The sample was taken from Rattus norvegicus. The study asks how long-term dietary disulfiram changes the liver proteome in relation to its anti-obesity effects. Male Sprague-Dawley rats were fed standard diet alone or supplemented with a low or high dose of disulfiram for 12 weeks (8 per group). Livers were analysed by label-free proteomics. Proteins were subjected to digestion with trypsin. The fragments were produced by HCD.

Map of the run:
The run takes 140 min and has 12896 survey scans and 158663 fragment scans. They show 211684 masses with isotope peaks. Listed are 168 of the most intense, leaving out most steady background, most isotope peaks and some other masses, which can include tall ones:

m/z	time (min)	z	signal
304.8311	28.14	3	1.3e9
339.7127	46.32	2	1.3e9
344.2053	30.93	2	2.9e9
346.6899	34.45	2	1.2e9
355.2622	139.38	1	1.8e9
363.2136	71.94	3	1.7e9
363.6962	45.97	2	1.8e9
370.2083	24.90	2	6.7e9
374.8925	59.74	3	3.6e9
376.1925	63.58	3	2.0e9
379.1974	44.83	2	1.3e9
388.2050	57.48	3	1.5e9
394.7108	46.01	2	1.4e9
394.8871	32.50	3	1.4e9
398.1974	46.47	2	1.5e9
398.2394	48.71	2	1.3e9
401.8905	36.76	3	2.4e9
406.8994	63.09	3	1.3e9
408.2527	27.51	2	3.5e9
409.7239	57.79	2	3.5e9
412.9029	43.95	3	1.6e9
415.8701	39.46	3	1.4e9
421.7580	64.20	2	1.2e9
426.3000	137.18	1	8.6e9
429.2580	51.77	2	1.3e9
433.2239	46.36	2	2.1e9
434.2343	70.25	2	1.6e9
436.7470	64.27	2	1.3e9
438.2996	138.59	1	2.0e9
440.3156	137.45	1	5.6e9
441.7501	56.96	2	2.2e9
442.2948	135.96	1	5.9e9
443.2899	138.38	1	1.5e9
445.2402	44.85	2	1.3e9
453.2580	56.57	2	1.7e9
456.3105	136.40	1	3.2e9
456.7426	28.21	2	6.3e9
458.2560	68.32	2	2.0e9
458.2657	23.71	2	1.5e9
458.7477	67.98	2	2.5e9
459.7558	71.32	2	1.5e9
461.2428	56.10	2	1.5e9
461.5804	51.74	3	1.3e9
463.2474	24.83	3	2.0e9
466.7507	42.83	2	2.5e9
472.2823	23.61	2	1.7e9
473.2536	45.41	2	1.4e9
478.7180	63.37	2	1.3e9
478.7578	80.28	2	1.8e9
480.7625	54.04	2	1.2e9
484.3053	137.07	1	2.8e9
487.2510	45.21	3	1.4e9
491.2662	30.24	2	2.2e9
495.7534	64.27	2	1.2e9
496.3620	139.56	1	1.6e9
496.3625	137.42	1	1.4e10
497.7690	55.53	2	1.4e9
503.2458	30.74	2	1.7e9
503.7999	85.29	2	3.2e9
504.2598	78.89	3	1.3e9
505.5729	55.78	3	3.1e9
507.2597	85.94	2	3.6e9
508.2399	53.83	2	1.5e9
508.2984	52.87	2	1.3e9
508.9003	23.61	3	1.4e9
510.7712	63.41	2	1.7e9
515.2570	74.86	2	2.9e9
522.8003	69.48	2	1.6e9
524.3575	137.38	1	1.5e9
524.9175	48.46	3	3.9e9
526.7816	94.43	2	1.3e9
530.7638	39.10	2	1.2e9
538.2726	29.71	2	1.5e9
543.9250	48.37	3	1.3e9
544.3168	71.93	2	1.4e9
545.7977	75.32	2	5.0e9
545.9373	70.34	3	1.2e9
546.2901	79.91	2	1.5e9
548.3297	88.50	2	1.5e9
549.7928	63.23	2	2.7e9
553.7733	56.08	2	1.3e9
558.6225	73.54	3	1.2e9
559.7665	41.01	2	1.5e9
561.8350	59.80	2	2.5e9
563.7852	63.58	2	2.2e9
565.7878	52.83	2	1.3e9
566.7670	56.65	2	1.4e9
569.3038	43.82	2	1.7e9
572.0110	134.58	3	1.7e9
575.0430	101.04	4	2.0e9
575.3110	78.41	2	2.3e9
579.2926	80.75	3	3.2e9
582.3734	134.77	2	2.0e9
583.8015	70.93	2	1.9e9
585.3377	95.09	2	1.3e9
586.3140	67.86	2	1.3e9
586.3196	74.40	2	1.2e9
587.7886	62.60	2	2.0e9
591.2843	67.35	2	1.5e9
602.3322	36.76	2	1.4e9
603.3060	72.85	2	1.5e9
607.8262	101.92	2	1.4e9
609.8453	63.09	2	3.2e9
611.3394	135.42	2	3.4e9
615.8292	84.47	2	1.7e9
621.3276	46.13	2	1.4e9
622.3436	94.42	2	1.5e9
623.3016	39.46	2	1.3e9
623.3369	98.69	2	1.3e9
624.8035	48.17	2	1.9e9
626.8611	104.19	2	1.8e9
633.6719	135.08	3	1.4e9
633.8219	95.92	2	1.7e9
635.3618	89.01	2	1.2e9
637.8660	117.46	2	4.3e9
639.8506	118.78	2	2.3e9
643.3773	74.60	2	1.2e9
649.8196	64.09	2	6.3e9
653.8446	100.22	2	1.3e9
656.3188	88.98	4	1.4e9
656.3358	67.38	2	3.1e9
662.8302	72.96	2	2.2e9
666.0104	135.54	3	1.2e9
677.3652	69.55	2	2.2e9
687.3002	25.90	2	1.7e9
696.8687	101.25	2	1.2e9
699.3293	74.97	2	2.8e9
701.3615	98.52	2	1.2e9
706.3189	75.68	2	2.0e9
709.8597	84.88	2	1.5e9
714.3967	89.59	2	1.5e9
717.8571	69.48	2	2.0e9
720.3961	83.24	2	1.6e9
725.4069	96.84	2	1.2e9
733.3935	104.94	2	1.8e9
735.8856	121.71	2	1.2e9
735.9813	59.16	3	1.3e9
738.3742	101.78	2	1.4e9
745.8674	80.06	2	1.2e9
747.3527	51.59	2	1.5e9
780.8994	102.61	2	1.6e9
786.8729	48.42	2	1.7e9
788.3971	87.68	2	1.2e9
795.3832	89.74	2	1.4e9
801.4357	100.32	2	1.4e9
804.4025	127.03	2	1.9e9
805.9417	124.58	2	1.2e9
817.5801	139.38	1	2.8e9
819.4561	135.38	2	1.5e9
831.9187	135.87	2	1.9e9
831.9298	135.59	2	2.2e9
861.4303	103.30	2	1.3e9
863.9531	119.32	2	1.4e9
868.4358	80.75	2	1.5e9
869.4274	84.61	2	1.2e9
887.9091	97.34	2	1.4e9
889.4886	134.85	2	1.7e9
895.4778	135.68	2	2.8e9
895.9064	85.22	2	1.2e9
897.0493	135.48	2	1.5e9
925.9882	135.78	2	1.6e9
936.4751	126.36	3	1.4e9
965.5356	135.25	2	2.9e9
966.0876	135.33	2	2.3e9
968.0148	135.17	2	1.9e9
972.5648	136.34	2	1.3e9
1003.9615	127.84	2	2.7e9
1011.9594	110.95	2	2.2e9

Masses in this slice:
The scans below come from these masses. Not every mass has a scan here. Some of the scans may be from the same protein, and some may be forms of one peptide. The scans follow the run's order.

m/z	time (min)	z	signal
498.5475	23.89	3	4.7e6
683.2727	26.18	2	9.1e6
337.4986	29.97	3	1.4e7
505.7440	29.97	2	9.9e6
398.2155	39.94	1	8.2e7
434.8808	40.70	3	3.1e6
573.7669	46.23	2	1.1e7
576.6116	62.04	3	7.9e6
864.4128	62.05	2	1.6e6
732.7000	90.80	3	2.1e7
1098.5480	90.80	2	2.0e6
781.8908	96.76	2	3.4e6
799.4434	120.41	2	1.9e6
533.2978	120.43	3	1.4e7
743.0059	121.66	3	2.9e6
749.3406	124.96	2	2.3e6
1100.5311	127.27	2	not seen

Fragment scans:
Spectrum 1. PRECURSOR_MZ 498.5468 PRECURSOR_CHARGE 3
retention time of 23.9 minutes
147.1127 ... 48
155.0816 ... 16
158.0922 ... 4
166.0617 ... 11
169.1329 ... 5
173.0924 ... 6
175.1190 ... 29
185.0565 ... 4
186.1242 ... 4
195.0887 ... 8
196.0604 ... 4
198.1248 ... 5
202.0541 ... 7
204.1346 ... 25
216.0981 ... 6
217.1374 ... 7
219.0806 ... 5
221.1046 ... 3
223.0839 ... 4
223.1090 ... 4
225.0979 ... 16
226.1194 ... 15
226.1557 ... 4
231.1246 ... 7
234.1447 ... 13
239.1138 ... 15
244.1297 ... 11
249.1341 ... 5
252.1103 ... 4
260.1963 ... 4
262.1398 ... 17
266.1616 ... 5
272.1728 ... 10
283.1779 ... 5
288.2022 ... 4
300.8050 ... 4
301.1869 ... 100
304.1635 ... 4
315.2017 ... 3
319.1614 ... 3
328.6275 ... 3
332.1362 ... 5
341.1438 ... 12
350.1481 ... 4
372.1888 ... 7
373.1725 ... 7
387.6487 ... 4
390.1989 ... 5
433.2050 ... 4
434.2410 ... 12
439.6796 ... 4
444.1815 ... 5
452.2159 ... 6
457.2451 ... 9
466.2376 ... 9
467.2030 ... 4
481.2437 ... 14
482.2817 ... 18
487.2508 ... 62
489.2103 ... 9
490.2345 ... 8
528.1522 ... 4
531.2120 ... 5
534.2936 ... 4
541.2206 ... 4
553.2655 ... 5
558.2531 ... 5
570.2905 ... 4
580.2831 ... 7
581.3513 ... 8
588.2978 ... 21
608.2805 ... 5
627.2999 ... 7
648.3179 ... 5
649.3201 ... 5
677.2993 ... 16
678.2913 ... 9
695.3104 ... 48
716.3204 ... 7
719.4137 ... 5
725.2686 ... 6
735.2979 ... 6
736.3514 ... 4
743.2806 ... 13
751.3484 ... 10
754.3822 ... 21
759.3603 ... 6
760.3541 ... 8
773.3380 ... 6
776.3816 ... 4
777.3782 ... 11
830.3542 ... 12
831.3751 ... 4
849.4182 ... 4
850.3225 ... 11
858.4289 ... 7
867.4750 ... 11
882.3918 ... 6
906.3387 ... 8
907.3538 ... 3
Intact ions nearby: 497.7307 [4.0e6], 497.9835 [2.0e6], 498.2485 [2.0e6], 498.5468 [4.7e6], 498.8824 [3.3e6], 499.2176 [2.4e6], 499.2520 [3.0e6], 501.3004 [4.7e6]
Best hit: KHC(cam)DDSYTPQDK
Match confidence: 90%
Source protein: Oxygen-dependent coproporphyrinogen-III oxidase, mitochondrial (Cpox, Q3B7D0)
Annotated peaks: y1 (147.1127); y4++ (244.1297); b2-NH3 (249.1341); y2 (262.1398); b2 (266.1616); b5++ (328.6275); internal PQD (341.1438); y3-H2O (372.1888); y3-NH3 (373.1725); y3 (390.1989); y4 (487.2508); internal HC(cam)DD (528.1522); b4 (541.2206); y5-H2O (570.2905); y5 (588.2978); b6-H2O (725.2686); b6 (743.2806); b7 (906.3387)

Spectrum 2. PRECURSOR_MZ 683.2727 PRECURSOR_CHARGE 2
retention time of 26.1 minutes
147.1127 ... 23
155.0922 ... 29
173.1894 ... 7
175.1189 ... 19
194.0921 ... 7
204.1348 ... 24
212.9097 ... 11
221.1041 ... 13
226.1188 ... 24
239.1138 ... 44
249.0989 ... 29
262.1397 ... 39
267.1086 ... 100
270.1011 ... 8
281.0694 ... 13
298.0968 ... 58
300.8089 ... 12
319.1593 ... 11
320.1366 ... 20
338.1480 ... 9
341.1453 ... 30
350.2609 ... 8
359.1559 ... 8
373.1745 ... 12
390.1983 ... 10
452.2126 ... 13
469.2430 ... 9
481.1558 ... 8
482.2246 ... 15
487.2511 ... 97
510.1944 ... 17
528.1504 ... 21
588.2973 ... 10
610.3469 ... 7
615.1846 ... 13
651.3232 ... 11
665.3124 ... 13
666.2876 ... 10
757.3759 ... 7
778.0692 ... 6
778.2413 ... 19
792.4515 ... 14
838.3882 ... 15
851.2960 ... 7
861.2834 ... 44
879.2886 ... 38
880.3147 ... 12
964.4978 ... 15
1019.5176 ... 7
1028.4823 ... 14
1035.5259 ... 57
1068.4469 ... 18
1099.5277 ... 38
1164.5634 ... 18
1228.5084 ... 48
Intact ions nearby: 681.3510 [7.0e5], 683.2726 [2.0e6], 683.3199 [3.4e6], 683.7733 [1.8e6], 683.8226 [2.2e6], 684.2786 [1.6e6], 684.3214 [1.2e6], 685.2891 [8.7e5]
Compared with scan 1, the neutral mass is about 128.09 Da lighter. The peaks in common include that scan's y1, y2, y3, y4 and y5. Moved by the same mass: that scan's b6 to 615.1846 (b5 here), b7 to 778.2413 (b6 here).
Best hit: HC(cam)DDSYTPQDK
Match confidence: 99%
Source protein: Oxygen-dependent coproporphyrinogen-III oxidase, mitochondrial (Cpox, Q3B7D0)
Annotated peaks: y1 (147.1127); y2 (262.1397); a2 (270.1011); b2 (298.0968); internal PQD (341.1453); y3-NH3 (373.1745); y3 (390.1983); y4-H2O (469.2430); internal DDSY (481.1558); y4 (487.2511); b4 (528.1504); y5 (588.2973); b5 (615.1846); b6 (778.2413); y7 (838.3882); a7 (851.2960); b7-H2O (861.2834); b7 (879.2886); y9 (1068.4469)

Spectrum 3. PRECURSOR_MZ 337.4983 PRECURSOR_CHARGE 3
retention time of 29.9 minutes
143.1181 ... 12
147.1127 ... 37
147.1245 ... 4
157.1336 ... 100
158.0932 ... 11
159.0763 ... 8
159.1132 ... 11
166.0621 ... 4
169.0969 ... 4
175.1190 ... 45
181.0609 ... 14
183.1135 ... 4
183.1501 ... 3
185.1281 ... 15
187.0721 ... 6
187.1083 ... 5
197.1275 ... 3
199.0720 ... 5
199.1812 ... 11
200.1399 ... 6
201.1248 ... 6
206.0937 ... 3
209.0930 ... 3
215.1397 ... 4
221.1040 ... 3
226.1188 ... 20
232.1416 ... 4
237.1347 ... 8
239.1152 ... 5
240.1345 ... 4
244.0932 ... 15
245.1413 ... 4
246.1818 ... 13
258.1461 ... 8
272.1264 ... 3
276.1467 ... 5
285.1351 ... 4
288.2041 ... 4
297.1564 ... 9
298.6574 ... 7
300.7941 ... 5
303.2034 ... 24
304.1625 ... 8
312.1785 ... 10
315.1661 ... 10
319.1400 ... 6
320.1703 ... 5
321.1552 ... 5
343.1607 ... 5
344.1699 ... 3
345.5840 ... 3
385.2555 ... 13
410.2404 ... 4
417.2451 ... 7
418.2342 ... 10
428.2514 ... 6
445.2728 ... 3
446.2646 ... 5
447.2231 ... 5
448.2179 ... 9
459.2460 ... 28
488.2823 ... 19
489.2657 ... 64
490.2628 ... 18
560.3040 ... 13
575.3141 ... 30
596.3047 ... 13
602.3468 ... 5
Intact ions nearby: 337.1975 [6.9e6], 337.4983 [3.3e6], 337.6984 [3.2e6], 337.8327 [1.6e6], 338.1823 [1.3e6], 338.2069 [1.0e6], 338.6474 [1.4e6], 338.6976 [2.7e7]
Best hit: EDAVHFHR
Match confidence: 90%
Source protein: Oxygen-dependent coproporphyrinogen-III oxidase, mitochondrial (Cpox, Q3B7D0)
Annotated peaks: y1-NH3 (158.0932); y1 (175.1190); y4++ (298.6574); y2 (312.1785); y3 (459.2460); y4 (596.3047)

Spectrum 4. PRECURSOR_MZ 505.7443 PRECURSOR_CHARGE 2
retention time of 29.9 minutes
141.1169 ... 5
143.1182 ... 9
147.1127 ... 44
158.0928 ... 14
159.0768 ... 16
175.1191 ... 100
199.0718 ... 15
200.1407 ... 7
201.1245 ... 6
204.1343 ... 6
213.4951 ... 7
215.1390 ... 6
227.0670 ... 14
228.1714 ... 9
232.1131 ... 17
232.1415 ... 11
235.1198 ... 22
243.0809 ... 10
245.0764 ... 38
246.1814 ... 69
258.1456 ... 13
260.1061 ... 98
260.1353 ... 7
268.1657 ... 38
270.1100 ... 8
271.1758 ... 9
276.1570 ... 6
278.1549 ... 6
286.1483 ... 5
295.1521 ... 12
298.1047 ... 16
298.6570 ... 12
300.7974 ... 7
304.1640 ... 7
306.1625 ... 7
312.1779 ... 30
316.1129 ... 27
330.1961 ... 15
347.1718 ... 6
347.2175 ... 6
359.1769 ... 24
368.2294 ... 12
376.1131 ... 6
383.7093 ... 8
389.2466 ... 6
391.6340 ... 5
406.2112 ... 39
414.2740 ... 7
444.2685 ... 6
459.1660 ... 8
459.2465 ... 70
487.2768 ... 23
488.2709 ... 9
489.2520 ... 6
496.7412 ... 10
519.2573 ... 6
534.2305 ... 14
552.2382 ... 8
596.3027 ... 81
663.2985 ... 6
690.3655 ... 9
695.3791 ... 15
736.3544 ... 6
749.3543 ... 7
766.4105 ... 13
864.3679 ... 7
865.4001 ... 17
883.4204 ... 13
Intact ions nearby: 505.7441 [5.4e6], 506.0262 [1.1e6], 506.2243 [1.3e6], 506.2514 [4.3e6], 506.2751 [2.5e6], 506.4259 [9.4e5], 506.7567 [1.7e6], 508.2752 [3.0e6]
Same neutral mass as scan 3, at another charge and at about the same time. Recurring here: scan 3's y1, y2, y3, y4 and y4++.
Best hit: EDAVHFHR
Match confidence: 99%
Source protein: Oxygen-dependent coproporphyrinogen-III oxidase, mitochondrial (Cpox, Q3B7D0)
Annotated peaks: y1-NH3 (158.0928); y1 (175.1191); b2-H2O (227.0670); b2 (245.0764); y2-NH3 (295.1521); b3-H2O (298.1047); y4++ (298.6570); y2 (312.1779); b3 (316.1129); y6++ (383.7093); y3 (459.2465); parent-H2O++ (496.7412); b5-H2O (534.2305); b5 (552.2382); y4 (596.3027); y5 (695.3791); y6 (766.4105)

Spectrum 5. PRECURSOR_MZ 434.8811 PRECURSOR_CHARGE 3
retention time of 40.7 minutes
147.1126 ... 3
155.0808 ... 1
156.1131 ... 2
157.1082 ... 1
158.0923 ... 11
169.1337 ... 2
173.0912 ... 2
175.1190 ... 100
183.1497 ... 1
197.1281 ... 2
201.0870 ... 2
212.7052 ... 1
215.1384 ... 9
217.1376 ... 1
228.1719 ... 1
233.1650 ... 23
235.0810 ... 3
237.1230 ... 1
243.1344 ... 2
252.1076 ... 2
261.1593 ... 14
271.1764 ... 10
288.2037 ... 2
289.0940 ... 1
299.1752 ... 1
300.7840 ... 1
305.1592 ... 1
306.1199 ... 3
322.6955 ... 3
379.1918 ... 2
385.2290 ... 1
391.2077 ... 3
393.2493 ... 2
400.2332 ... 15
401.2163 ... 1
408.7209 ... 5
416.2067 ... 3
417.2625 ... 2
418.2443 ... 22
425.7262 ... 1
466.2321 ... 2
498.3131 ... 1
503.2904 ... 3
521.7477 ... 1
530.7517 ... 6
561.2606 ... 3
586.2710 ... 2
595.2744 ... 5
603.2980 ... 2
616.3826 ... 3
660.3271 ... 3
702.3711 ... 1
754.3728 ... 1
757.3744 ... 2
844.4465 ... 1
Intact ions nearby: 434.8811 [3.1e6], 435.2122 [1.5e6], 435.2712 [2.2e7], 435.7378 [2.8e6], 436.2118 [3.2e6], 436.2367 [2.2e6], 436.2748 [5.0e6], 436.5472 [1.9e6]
Best hit: LEEDGDELARR
Match confidence: 99%
Source protein: Oxygen-dependent coproporphyrinogen-III oxidase, mitochondrial (Cpox, Q3B7D0)
Annotated peaks: y1-H2O (157.1082); y1-NH3 (158.0923); y1 (175.1190); a2 (215.1384); b2 (243.1344); y5++ (322.6955); y3-NH3 (385.2290); y7++ (408.7209); y8++ (466.2321); y4-NH3 (498.3131); y9-H2O++ (521.7477); y9++ (530.7517); y10-H2O++ (586.2710); y10++ (595.2744)

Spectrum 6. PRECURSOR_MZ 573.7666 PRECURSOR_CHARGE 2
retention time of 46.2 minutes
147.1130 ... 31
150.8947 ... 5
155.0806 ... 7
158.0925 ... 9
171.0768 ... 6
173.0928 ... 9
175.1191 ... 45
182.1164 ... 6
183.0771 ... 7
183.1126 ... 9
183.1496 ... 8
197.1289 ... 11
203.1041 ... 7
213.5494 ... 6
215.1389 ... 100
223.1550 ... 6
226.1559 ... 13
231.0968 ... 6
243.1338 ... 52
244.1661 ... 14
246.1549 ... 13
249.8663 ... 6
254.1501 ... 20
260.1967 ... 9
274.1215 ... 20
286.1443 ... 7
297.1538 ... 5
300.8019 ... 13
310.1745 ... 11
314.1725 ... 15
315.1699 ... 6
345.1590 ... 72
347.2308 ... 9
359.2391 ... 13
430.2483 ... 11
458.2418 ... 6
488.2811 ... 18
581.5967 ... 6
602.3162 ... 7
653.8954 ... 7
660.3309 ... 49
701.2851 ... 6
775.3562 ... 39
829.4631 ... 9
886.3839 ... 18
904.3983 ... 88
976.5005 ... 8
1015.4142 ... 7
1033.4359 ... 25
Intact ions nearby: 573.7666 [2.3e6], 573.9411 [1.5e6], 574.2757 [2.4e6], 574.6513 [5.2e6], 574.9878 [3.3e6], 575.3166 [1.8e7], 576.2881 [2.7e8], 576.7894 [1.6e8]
Best hit: LEEDGDELAR
Match confidence: 99%
Source protein: Oxygen-dependent coproporphyrinogen-III oxidase, mitochondrial (Cpox, Q3B7D0)
Annotated peaks: y1-NH3 (158.0925); y1 (175.1191); a2 (215.1389); b2 (243.1338); y2 (246.1549); internal ELA (314.1725); y3 (359.2391); y4 (488.2811); y6 (660.3309); y7 (775.3562); y8-H2O (886.3839); y8 (904.3983); y9 (1033.4359)

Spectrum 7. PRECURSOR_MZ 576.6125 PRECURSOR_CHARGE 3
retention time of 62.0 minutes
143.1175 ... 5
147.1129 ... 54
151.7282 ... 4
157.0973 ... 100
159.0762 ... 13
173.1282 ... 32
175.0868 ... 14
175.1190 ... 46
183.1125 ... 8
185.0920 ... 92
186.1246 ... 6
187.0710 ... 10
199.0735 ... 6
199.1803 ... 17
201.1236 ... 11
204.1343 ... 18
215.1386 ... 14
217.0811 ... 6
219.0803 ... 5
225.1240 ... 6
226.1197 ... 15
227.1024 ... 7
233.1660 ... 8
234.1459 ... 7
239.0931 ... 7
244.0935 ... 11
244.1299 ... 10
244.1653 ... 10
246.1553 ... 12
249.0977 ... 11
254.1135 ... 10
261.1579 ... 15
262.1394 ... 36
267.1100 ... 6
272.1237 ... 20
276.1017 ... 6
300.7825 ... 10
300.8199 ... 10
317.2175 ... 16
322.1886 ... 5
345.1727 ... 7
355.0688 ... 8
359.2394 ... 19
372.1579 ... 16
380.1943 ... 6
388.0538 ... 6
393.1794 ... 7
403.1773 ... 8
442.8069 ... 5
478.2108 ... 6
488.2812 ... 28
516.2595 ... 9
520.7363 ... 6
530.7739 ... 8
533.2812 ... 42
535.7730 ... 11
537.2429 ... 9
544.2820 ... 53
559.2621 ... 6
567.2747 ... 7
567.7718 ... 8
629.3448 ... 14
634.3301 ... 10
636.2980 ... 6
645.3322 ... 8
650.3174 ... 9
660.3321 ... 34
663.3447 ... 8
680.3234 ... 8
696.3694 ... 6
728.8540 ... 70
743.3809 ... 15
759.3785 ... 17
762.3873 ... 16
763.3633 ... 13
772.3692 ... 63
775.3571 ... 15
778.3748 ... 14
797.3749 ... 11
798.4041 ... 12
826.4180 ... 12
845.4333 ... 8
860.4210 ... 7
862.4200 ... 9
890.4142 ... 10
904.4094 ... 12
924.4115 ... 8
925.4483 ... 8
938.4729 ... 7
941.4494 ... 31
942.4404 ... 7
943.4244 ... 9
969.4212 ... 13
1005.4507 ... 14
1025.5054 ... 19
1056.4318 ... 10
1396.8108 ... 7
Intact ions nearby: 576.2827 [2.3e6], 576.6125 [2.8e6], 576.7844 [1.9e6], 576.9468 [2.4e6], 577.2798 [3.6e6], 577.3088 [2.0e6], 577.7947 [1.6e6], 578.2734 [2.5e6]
Compared with scan 6, the neutral mass is about 581.30 Da heavier. Shared peaks include scan 6's y1, y2, y3, y4, y6 and y7.
Best hit: SPSPGRLEEDGDELAR
Match confidence: 99%
Source protein: Oxygen-dependent coproporphyrinogen-III oxidase, mitochondrial (Cpox, Q3B7D0)
Annotated peaks: a2 (157.0973); y1 (175.1190); b2 (185.0920); a3 (244.1299); y2 (246.1553); b3-H2O (254.1135); b3 (272.1237); y3 (359.2394); y4 (488.2812); y6 (660.3321); y12++ (680.3234); y13++ (728.8540); y14-H2O++ (763.3633); y14++ (772.3692); y7 (775.3571)

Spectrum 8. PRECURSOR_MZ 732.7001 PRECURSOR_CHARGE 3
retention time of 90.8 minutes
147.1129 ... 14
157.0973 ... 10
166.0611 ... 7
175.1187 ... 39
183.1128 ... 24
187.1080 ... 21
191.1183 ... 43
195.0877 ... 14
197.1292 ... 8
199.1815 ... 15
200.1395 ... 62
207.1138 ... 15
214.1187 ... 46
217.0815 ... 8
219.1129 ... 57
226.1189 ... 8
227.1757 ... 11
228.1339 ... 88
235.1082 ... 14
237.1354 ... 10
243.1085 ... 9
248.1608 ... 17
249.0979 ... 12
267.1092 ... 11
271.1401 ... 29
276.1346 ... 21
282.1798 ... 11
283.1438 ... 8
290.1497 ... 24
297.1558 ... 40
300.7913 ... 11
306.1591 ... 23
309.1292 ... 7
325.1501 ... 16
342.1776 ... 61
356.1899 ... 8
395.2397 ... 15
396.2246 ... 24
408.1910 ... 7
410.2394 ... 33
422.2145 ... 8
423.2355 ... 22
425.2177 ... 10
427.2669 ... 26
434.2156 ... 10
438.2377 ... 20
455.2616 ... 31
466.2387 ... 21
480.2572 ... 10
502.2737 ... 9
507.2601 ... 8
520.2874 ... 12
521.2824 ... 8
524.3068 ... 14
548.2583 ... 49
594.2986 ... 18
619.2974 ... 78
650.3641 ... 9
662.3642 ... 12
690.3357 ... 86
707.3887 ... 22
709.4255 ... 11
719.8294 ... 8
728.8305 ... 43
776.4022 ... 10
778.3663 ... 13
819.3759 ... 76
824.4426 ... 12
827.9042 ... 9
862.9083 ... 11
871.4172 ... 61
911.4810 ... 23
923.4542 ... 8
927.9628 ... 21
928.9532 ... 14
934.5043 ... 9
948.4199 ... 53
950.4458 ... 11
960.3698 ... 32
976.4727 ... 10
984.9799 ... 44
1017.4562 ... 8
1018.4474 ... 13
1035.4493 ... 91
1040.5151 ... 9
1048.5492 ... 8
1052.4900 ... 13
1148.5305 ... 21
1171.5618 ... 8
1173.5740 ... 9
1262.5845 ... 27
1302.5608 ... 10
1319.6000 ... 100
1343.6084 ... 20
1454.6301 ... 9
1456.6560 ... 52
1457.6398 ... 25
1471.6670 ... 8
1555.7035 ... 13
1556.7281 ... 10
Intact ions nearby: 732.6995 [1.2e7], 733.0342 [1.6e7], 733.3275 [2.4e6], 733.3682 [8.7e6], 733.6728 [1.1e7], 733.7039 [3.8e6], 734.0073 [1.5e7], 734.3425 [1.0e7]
Best hit: AGVNISVVHGNLSEEAANQMR
Match confidence: 99%
Source protein: Oxygen-dependent coproporphyrinogen-III oxidase, mitochondrial (Cpox, Q3B7D0)
Annotated peaks: internal GV (157.0973); y1 (175.1187); internal SV (187.1080); internal HG (195.0877); a3 (200.1395); internal VN (214.1187); internal SE (217.0815); b3 (228.1339); internal VH (237.1354); internal NQ (243.1085); internal GVN (271.1401); y2 (306.1591); internal HGN (309.1292); b4-NH3 (325.1501); b4 (342.1776); internal HGNL (422.2145); internal SVVH (423.2355); a5 (427.2669); y3 (434.2156); b5-NH3 (438.2377); b5 (455.2616); y4 (548.2583); y5 (619.2974); y6 (690.3357); y13-H2O++ (719.8294); y13++ (728.8305); y14++ (778.3663); y7 (819.3759); y15++ (827.9042); y16-NH3++ (862.9083); y16++ (871.4172); y17++ (927.9628); b10 (934.5043); y8 (948.4199); y18-NH3++ (976.4727); y18++ (984.9799); y9 (1035.4493); b11 (1048.5492); y10 (1148.5305); y11 (1262.5845); y12-NH3 (1302.5608); y12 (1319.6000); y13 (1456.6560); y14 (1555.7035)

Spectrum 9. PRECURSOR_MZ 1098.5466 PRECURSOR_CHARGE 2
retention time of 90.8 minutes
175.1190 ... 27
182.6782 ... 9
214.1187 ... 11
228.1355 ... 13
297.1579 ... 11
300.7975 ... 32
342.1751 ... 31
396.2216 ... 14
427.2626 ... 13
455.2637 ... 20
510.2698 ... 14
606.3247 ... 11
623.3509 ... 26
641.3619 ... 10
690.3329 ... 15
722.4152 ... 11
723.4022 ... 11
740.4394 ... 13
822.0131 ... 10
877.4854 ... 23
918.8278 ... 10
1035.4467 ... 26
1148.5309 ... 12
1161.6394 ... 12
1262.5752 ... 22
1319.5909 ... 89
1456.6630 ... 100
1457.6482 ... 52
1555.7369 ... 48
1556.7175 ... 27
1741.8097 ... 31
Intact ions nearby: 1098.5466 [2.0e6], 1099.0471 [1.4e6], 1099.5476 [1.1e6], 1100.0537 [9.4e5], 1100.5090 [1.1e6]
Same neutral mass as scan 8, at another charge and at about the same time. Recurring here: scan 8's y1, y6, y9, y10, y11, y12, y13 and y14.
Best hit: AGVNISVVHGNLSEEAANQMR
Match confidence: 99%
Source protein: Oxygen-dependent coproporphyrinogen-III oxidase, mitochondrial (Cpox, Q3B7D0)
Annotated peaks: y1 (175.1190); internal VN (214.1187); b3 (228.1355); b4 (342.1751); a5 (427.2626); b5 (455.2637); b7-H2O (623.3509); b7 (641.3619); y6 (690.3329); b8-H2O (722.4152); b8-NH3 (723.4022); b8 (740.4394); b9 (877.4854); y9 (1035.4467); y10 (1148.5309); b12 (1161.6394); y11 (1262.5752); y12 (1319.5909); y13 (1456.6630); y14 (1555.7369); y16 (1741.8097)

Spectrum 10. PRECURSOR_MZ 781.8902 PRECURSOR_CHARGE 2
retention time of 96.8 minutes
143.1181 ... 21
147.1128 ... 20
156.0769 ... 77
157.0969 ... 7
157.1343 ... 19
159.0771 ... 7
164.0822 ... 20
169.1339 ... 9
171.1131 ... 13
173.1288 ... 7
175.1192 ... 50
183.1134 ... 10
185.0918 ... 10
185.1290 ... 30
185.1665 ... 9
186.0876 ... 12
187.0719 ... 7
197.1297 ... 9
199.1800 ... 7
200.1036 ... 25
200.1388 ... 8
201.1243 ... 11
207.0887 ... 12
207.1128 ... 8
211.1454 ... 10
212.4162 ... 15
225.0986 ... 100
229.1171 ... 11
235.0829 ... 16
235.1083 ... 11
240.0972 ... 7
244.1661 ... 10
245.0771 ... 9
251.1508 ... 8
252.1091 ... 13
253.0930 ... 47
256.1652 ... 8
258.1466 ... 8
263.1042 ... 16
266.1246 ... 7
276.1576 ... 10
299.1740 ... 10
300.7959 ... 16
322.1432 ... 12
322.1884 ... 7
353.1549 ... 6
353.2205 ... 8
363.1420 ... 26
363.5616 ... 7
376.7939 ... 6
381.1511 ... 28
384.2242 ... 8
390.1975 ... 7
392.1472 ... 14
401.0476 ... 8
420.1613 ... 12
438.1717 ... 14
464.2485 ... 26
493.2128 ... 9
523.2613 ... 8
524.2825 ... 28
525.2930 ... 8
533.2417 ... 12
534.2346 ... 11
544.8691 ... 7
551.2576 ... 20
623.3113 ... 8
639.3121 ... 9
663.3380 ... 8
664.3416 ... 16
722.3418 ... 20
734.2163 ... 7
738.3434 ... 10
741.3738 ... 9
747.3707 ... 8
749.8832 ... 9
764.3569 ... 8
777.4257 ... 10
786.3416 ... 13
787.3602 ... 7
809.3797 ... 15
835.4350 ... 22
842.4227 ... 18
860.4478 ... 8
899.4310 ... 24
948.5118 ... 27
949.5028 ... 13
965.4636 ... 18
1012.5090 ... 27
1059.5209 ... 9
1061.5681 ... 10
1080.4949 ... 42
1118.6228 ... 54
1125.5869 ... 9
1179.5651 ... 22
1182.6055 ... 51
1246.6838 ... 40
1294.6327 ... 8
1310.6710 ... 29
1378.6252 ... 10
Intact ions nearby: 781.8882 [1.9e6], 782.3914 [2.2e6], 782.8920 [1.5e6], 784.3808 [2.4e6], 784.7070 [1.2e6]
Best hit: ALAQVDGVADFSVDR
Match confidence: 90%
Source protein: Oxygen-dependent coproporphyrinogen-III oxidase, mitochondrial (Cpox, Q3B7D0)
Annotated peaks: a2 (157.1343); y1 (175.1192); b2 (185.1290); b3 (256.1652); b4 (384.2242); y5 (623.3113); y6 (738.3434); y7 (809.3797); y9 (965.4636); y10 (1080.4949); y11 (1179.5651)
Probable second peptide in the scan: NHQGLLLM(ox)DTTFR (2+, m/z 781.39): b2 (252.1091); y2 (322.1884); y4 (524.2825); y5 (639.3121); y6 (786.3416); y7 (899.4310); y8 (1012.5090); y11 (1310.6710)

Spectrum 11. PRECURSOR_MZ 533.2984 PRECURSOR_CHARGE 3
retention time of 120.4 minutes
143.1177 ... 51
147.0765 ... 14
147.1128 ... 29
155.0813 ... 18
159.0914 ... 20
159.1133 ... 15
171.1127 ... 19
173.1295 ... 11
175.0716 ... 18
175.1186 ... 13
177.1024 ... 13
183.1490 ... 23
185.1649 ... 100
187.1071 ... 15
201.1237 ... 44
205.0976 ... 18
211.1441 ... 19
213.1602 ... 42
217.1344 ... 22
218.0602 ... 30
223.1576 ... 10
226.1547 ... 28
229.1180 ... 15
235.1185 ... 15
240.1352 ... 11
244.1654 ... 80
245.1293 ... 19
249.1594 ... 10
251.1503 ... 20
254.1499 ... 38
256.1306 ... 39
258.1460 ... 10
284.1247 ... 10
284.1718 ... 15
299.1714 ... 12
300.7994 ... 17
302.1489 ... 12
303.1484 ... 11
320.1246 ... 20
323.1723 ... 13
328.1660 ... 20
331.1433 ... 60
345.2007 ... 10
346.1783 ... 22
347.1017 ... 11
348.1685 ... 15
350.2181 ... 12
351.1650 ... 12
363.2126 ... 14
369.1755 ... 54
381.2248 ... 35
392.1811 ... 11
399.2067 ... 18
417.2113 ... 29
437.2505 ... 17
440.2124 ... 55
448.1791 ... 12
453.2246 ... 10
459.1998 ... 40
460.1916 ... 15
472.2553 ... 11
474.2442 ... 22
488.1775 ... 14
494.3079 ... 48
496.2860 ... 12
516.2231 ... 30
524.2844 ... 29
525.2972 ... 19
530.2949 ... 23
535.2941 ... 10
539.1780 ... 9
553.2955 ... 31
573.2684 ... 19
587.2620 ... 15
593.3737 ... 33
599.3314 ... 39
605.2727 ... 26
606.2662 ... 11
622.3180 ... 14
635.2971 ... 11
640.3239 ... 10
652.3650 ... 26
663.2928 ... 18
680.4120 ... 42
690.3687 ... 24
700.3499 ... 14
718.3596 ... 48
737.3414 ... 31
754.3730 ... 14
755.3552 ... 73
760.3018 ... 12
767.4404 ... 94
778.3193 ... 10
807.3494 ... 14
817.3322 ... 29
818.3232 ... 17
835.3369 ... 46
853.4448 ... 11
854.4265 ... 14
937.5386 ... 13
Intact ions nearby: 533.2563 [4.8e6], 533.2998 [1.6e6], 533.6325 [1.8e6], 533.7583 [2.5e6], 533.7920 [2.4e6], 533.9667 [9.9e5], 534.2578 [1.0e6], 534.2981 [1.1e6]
Best hit: LPFTAMGISSVIHPK
Match confidence: 99%
Source protein: Oxygen-dependent coproporphyrinogen-III oxidase, mitochondrial (Cpox, Q3B7D0)
Annotated peaks: y1 (147.1128); a2 (183.1490); b2 (211.1441); y2-H2O (226.1547); internal GIS-H2O (240.1352); y2 (244.1654); internal GIS (258.1460); internal PFT-H2O (328.1660); internal PFT (346.1783); internal VIH (350.2181); y3-H2O (363.2126); y3 (381.2248); internal PFTA (417.2113); internal SVIH (437.2505); y4 (494.3079); b5 (530.2949); y5 (593.3737); internal PFTAMG (605.2727); y6 (680.4120); a7 (690.3687); b7-H2O (700.3499); b7 (718.3596); y7 (767.4404); y9 (937.5386)

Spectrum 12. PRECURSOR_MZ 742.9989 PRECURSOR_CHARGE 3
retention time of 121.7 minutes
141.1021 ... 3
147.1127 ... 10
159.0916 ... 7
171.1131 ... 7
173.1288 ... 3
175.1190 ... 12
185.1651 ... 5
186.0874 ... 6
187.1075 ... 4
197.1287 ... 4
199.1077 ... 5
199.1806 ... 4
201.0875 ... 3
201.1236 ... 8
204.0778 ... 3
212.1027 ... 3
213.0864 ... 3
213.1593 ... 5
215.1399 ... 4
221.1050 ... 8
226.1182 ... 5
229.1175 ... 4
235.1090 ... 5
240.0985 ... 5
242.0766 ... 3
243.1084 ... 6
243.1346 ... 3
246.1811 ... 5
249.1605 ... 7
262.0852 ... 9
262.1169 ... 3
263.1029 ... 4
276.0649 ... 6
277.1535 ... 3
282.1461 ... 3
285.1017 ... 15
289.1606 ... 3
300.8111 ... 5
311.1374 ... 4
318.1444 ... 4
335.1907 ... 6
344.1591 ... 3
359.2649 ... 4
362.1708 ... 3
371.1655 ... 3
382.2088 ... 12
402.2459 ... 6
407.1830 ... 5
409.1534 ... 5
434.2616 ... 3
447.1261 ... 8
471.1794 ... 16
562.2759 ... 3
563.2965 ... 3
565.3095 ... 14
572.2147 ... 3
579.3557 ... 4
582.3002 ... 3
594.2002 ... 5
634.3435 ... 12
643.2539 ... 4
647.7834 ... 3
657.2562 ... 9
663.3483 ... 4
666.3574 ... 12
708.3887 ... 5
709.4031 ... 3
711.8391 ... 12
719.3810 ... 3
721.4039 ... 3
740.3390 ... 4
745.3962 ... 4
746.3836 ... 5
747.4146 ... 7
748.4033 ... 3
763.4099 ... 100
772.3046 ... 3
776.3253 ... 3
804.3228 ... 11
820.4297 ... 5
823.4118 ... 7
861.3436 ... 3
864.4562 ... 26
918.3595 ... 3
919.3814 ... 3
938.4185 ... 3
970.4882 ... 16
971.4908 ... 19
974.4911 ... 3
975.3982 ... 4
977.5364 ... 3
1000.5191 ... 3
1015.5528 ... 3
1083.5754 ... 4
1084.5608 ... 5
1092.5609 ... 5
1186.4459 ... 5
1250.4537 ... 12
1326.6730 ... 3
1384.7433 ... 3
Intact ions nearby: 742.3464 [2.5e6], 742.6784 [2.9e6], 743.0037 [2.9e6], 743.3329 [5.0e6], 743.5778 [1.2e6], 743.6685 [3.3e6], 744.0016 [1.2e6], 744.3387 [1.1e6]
Best hit: M(ox)HWWFGGGC(cam)DLTPTYLNR
Match confidence: 99%
Source protein: Oxygen-dependent coproporphyrinogen-III oxidase, mitochondrial (Cpox, Q3B7D0)
Annotated peaks: immonium W (159.0916); internal TP-CO (171.1131); y1 (175.1190); internal LT-H2O (197.1287); internal TP (199.1077); internal DL-CO (201.1236); internal LT (215.1399); b2-CH4SO (221.1050); internal DL (229.1175); internal YL-CO (249.1605); internal FGG (262.1169); internal C(cam)D (276.0649); internal YL (277.1535); b2 (285.1017); y2 (289.1606); internal PTY-H2O (344.1591); internal PTY (362.1708); y6++ (382.2088); y3 (402.2459); b3-CH4SO (407.1830); b3 (471.1794); y4 (565.3095); b4 (657.2562); y5 (666.3574); y6-H2O (745.3962); y6-NH3 (746.3836); y6 (763.4099); b13-H2O++ (772.3046); b5 (804.3228); b6 (861.3436); y7 (864.4562); b7 (918.3595); b8 (975.3982); y8 (977.5364); y9 (1092.5609); b10-CH4SO (1186.4459); b10 (1250.4537)

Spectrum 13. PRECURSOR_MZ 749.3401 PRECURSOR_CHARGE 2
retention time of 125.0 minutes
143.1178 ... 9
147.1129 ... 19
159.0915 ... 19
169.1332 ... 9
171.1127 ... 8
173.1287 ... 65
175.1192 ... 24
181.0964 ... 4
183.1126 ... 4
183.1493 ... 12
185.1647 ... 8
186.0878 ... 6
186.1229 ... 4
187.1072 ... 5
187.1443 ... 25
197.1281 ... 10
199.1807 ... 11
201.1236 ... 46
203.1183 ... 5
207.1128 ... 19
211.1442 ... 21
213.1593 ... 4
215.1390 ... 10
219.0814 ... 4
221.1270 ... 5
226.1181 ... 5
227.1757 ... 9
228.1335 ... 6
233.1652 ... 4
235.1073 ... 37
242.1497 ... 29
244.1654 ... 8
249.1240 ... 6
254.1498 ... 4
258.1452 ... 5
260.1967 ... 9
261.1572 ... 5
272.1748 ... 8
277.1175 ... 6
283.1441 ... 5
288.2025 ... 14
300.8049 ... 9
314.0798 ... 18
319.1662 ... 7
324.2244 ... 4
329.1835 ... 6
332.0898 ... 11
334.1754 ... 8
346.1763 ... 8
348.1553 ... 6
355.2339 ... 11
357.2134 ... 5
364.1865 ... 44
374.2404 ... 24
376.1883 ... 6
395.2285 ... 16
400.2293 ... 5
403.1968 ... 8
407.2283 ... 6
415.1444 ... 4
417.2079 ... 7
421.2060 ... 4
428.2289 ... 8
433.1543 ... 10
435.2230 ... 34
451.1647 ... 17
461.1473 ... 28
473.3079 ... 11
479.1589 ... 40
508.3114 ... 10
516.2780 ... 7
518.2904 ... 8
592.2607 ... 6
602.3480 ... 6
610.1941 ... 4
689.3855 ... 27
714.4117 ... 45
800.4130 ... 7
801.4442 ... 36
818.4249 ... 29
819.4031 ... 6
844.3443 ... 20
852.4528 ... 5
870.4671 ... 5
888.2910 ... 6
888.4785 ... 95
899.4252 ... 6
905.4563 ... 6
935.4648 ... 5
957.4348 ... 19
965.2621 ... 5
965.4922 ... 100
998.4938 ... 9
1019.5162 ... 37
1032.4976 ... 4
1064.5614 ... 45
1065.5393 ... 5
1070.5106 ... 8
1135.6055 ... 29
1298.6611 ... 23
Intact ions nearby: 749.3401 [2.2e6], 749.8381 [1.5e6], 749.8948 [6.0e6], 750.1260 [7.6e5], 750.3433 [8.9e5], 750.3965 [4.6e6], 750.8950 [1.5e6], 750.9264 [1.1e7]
Best hit: C(pyrocam)STFMSSPVTELR
Match confidence: 70%
Competing matches: none of these, 30%
Source protein: Oxygen-dependent coproporphyrinogen-III oxidase, mitochondrial (Cpox, Q3B7D0), if the peptide is right
Annotated peaks: y1 (175.1192); y2 (288.2025); b3-H2O (314.0798); b3 (332.0898); a4 (451.1647); b4-H2O (461.1473); b4 (479.1589); y4 (518.2904); b5 (610.1941); y6 (714.4117); y7 (801.4442); y8-H2O (870.4671); y8 (888.4785); y9 (1019.5162)

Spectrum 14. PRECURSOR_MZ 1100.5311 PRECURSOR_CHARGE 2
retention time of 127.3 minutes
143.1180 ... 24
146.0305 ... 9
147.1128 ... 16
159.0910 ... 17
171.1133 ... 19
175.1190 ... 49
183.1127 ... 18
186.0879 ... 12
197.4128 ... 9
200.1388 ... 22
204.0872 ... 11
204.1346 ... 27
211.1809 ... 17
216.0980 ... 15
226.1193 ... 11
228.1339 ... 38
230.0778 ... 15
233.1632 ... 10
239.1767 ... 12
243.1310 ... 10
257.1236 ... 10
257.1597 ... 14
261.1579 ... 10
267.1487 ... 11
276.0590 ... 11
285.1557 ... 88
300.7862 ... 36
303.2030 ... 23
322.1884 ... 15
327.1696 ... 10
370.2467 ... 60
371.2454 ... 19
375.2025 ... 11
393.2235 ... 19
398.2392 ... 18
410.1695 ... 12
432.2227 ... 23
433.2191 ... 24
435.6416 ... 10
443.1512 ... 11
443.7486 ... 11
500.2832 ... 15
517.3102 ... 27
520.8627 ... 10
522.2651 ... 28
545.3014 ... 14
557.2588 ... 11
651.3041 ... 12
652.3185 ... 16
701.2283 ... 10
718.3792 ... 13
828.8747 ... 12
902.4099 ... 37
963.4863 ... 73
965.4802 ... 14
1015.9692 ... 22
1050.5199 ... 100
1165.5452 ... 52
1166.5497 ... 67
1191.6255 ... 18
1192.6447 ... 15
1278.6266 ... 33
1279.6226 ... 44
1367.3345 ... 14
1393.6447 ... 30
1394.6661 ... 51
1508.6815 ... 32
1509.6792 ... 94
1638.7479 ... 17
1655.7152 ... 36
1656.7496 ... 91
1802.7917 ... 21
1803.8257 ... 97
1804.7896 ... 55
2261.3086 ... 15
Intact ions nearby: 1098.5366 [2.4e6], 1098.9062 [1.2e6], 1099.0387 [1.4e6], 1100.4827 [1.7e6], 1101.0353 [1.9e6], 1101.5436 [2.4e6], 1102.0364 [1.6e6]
Best hit: GIGGIFFDDLDSPSKEEAFR
Match confidence: 99%
Source protein: Oxygen-dependent coproporphyrinogen-III oxidase, mitochondrial (Cpox, Q3B7D0)
Annotated peaks: a2 (143.1180); b2 (171.1133); y1 (175.1190); a3 (200.1388); b3 (228.1339); a4 (257.1597); b4-H2O (267.1487); b4 (285.1557); y2 (322.1884); a5 (370.2467); internal GGIF (375.2025); y3 (393.2235); b5 (398.2392); internal FFD (410.1695); a6 (517.3102); y4 (522.2651); b6 (545.3014); y5 (651.3041); y8 (963.4863); y9 (1050.5199); y10 (1165.5452); y10 13C (1166.5497); y11 (1278.6266); y11 13C (1279.6226); y12 (1393.6447); y13 (1508.6815)

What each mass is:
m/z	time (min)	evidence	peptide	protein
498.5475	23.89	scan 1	KHC(cam)DDSYTPQDK	Cpox
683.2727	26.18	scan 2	HC(cam)DDSYTPQDK	Cpox
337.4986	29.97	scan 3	EDAVHFHR	Cpox
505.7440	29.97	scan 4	EDAVHFHR	Cpox
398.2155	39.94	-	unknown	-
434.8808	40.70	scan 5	LEEDGDELARR	Cpox
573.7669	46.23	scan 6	LEEDGDELAR	Cpox
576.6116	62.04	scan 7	SPSPGRLEEDGDELAR	Cpox
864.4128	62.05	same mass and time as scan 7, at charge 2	SPSPGRLEEDGDELAR	Cpox
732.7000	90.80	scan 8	AGVNISVVHGNLSEEAANQMR	Cpox
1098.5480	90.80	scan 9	AGVNISVVHGNLSEEAANQMR	Cpox
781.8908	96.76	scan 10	ALAQVDGVADFSVDR	Cpox
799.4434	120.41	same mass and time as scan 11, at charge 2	LPFTAMGISSVIHPK	Cpox
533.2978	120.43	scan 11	LPFTAMGISSVIHPK	Cpox
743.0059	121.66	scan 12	M(ox)HWWFGGGC(cam)DLTPTYLNR	Cpox
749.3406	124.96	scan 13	C(pyrocam)STFMSSPVTELR (uncertain)	Cpox, if the peptide is right
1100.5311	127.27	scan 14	GIGGIFFDDLDSPSKEEAFR	Cpox

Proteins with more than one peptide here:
- Scans 1, 2, 3, 4, 5, 6, 7, 8, 9, 10, 11, 12 and 14: 11 peptides of Oxygen-dependent coproporphyrinogen-III oxidase, mitochondrial (Cpox, Q3B7D0). These scans cover residues 99-115, 155-169, 192-212, 225-239, 262-287, 322-341 and 360-371 of its 443 residues. Scan 13 may belong here too.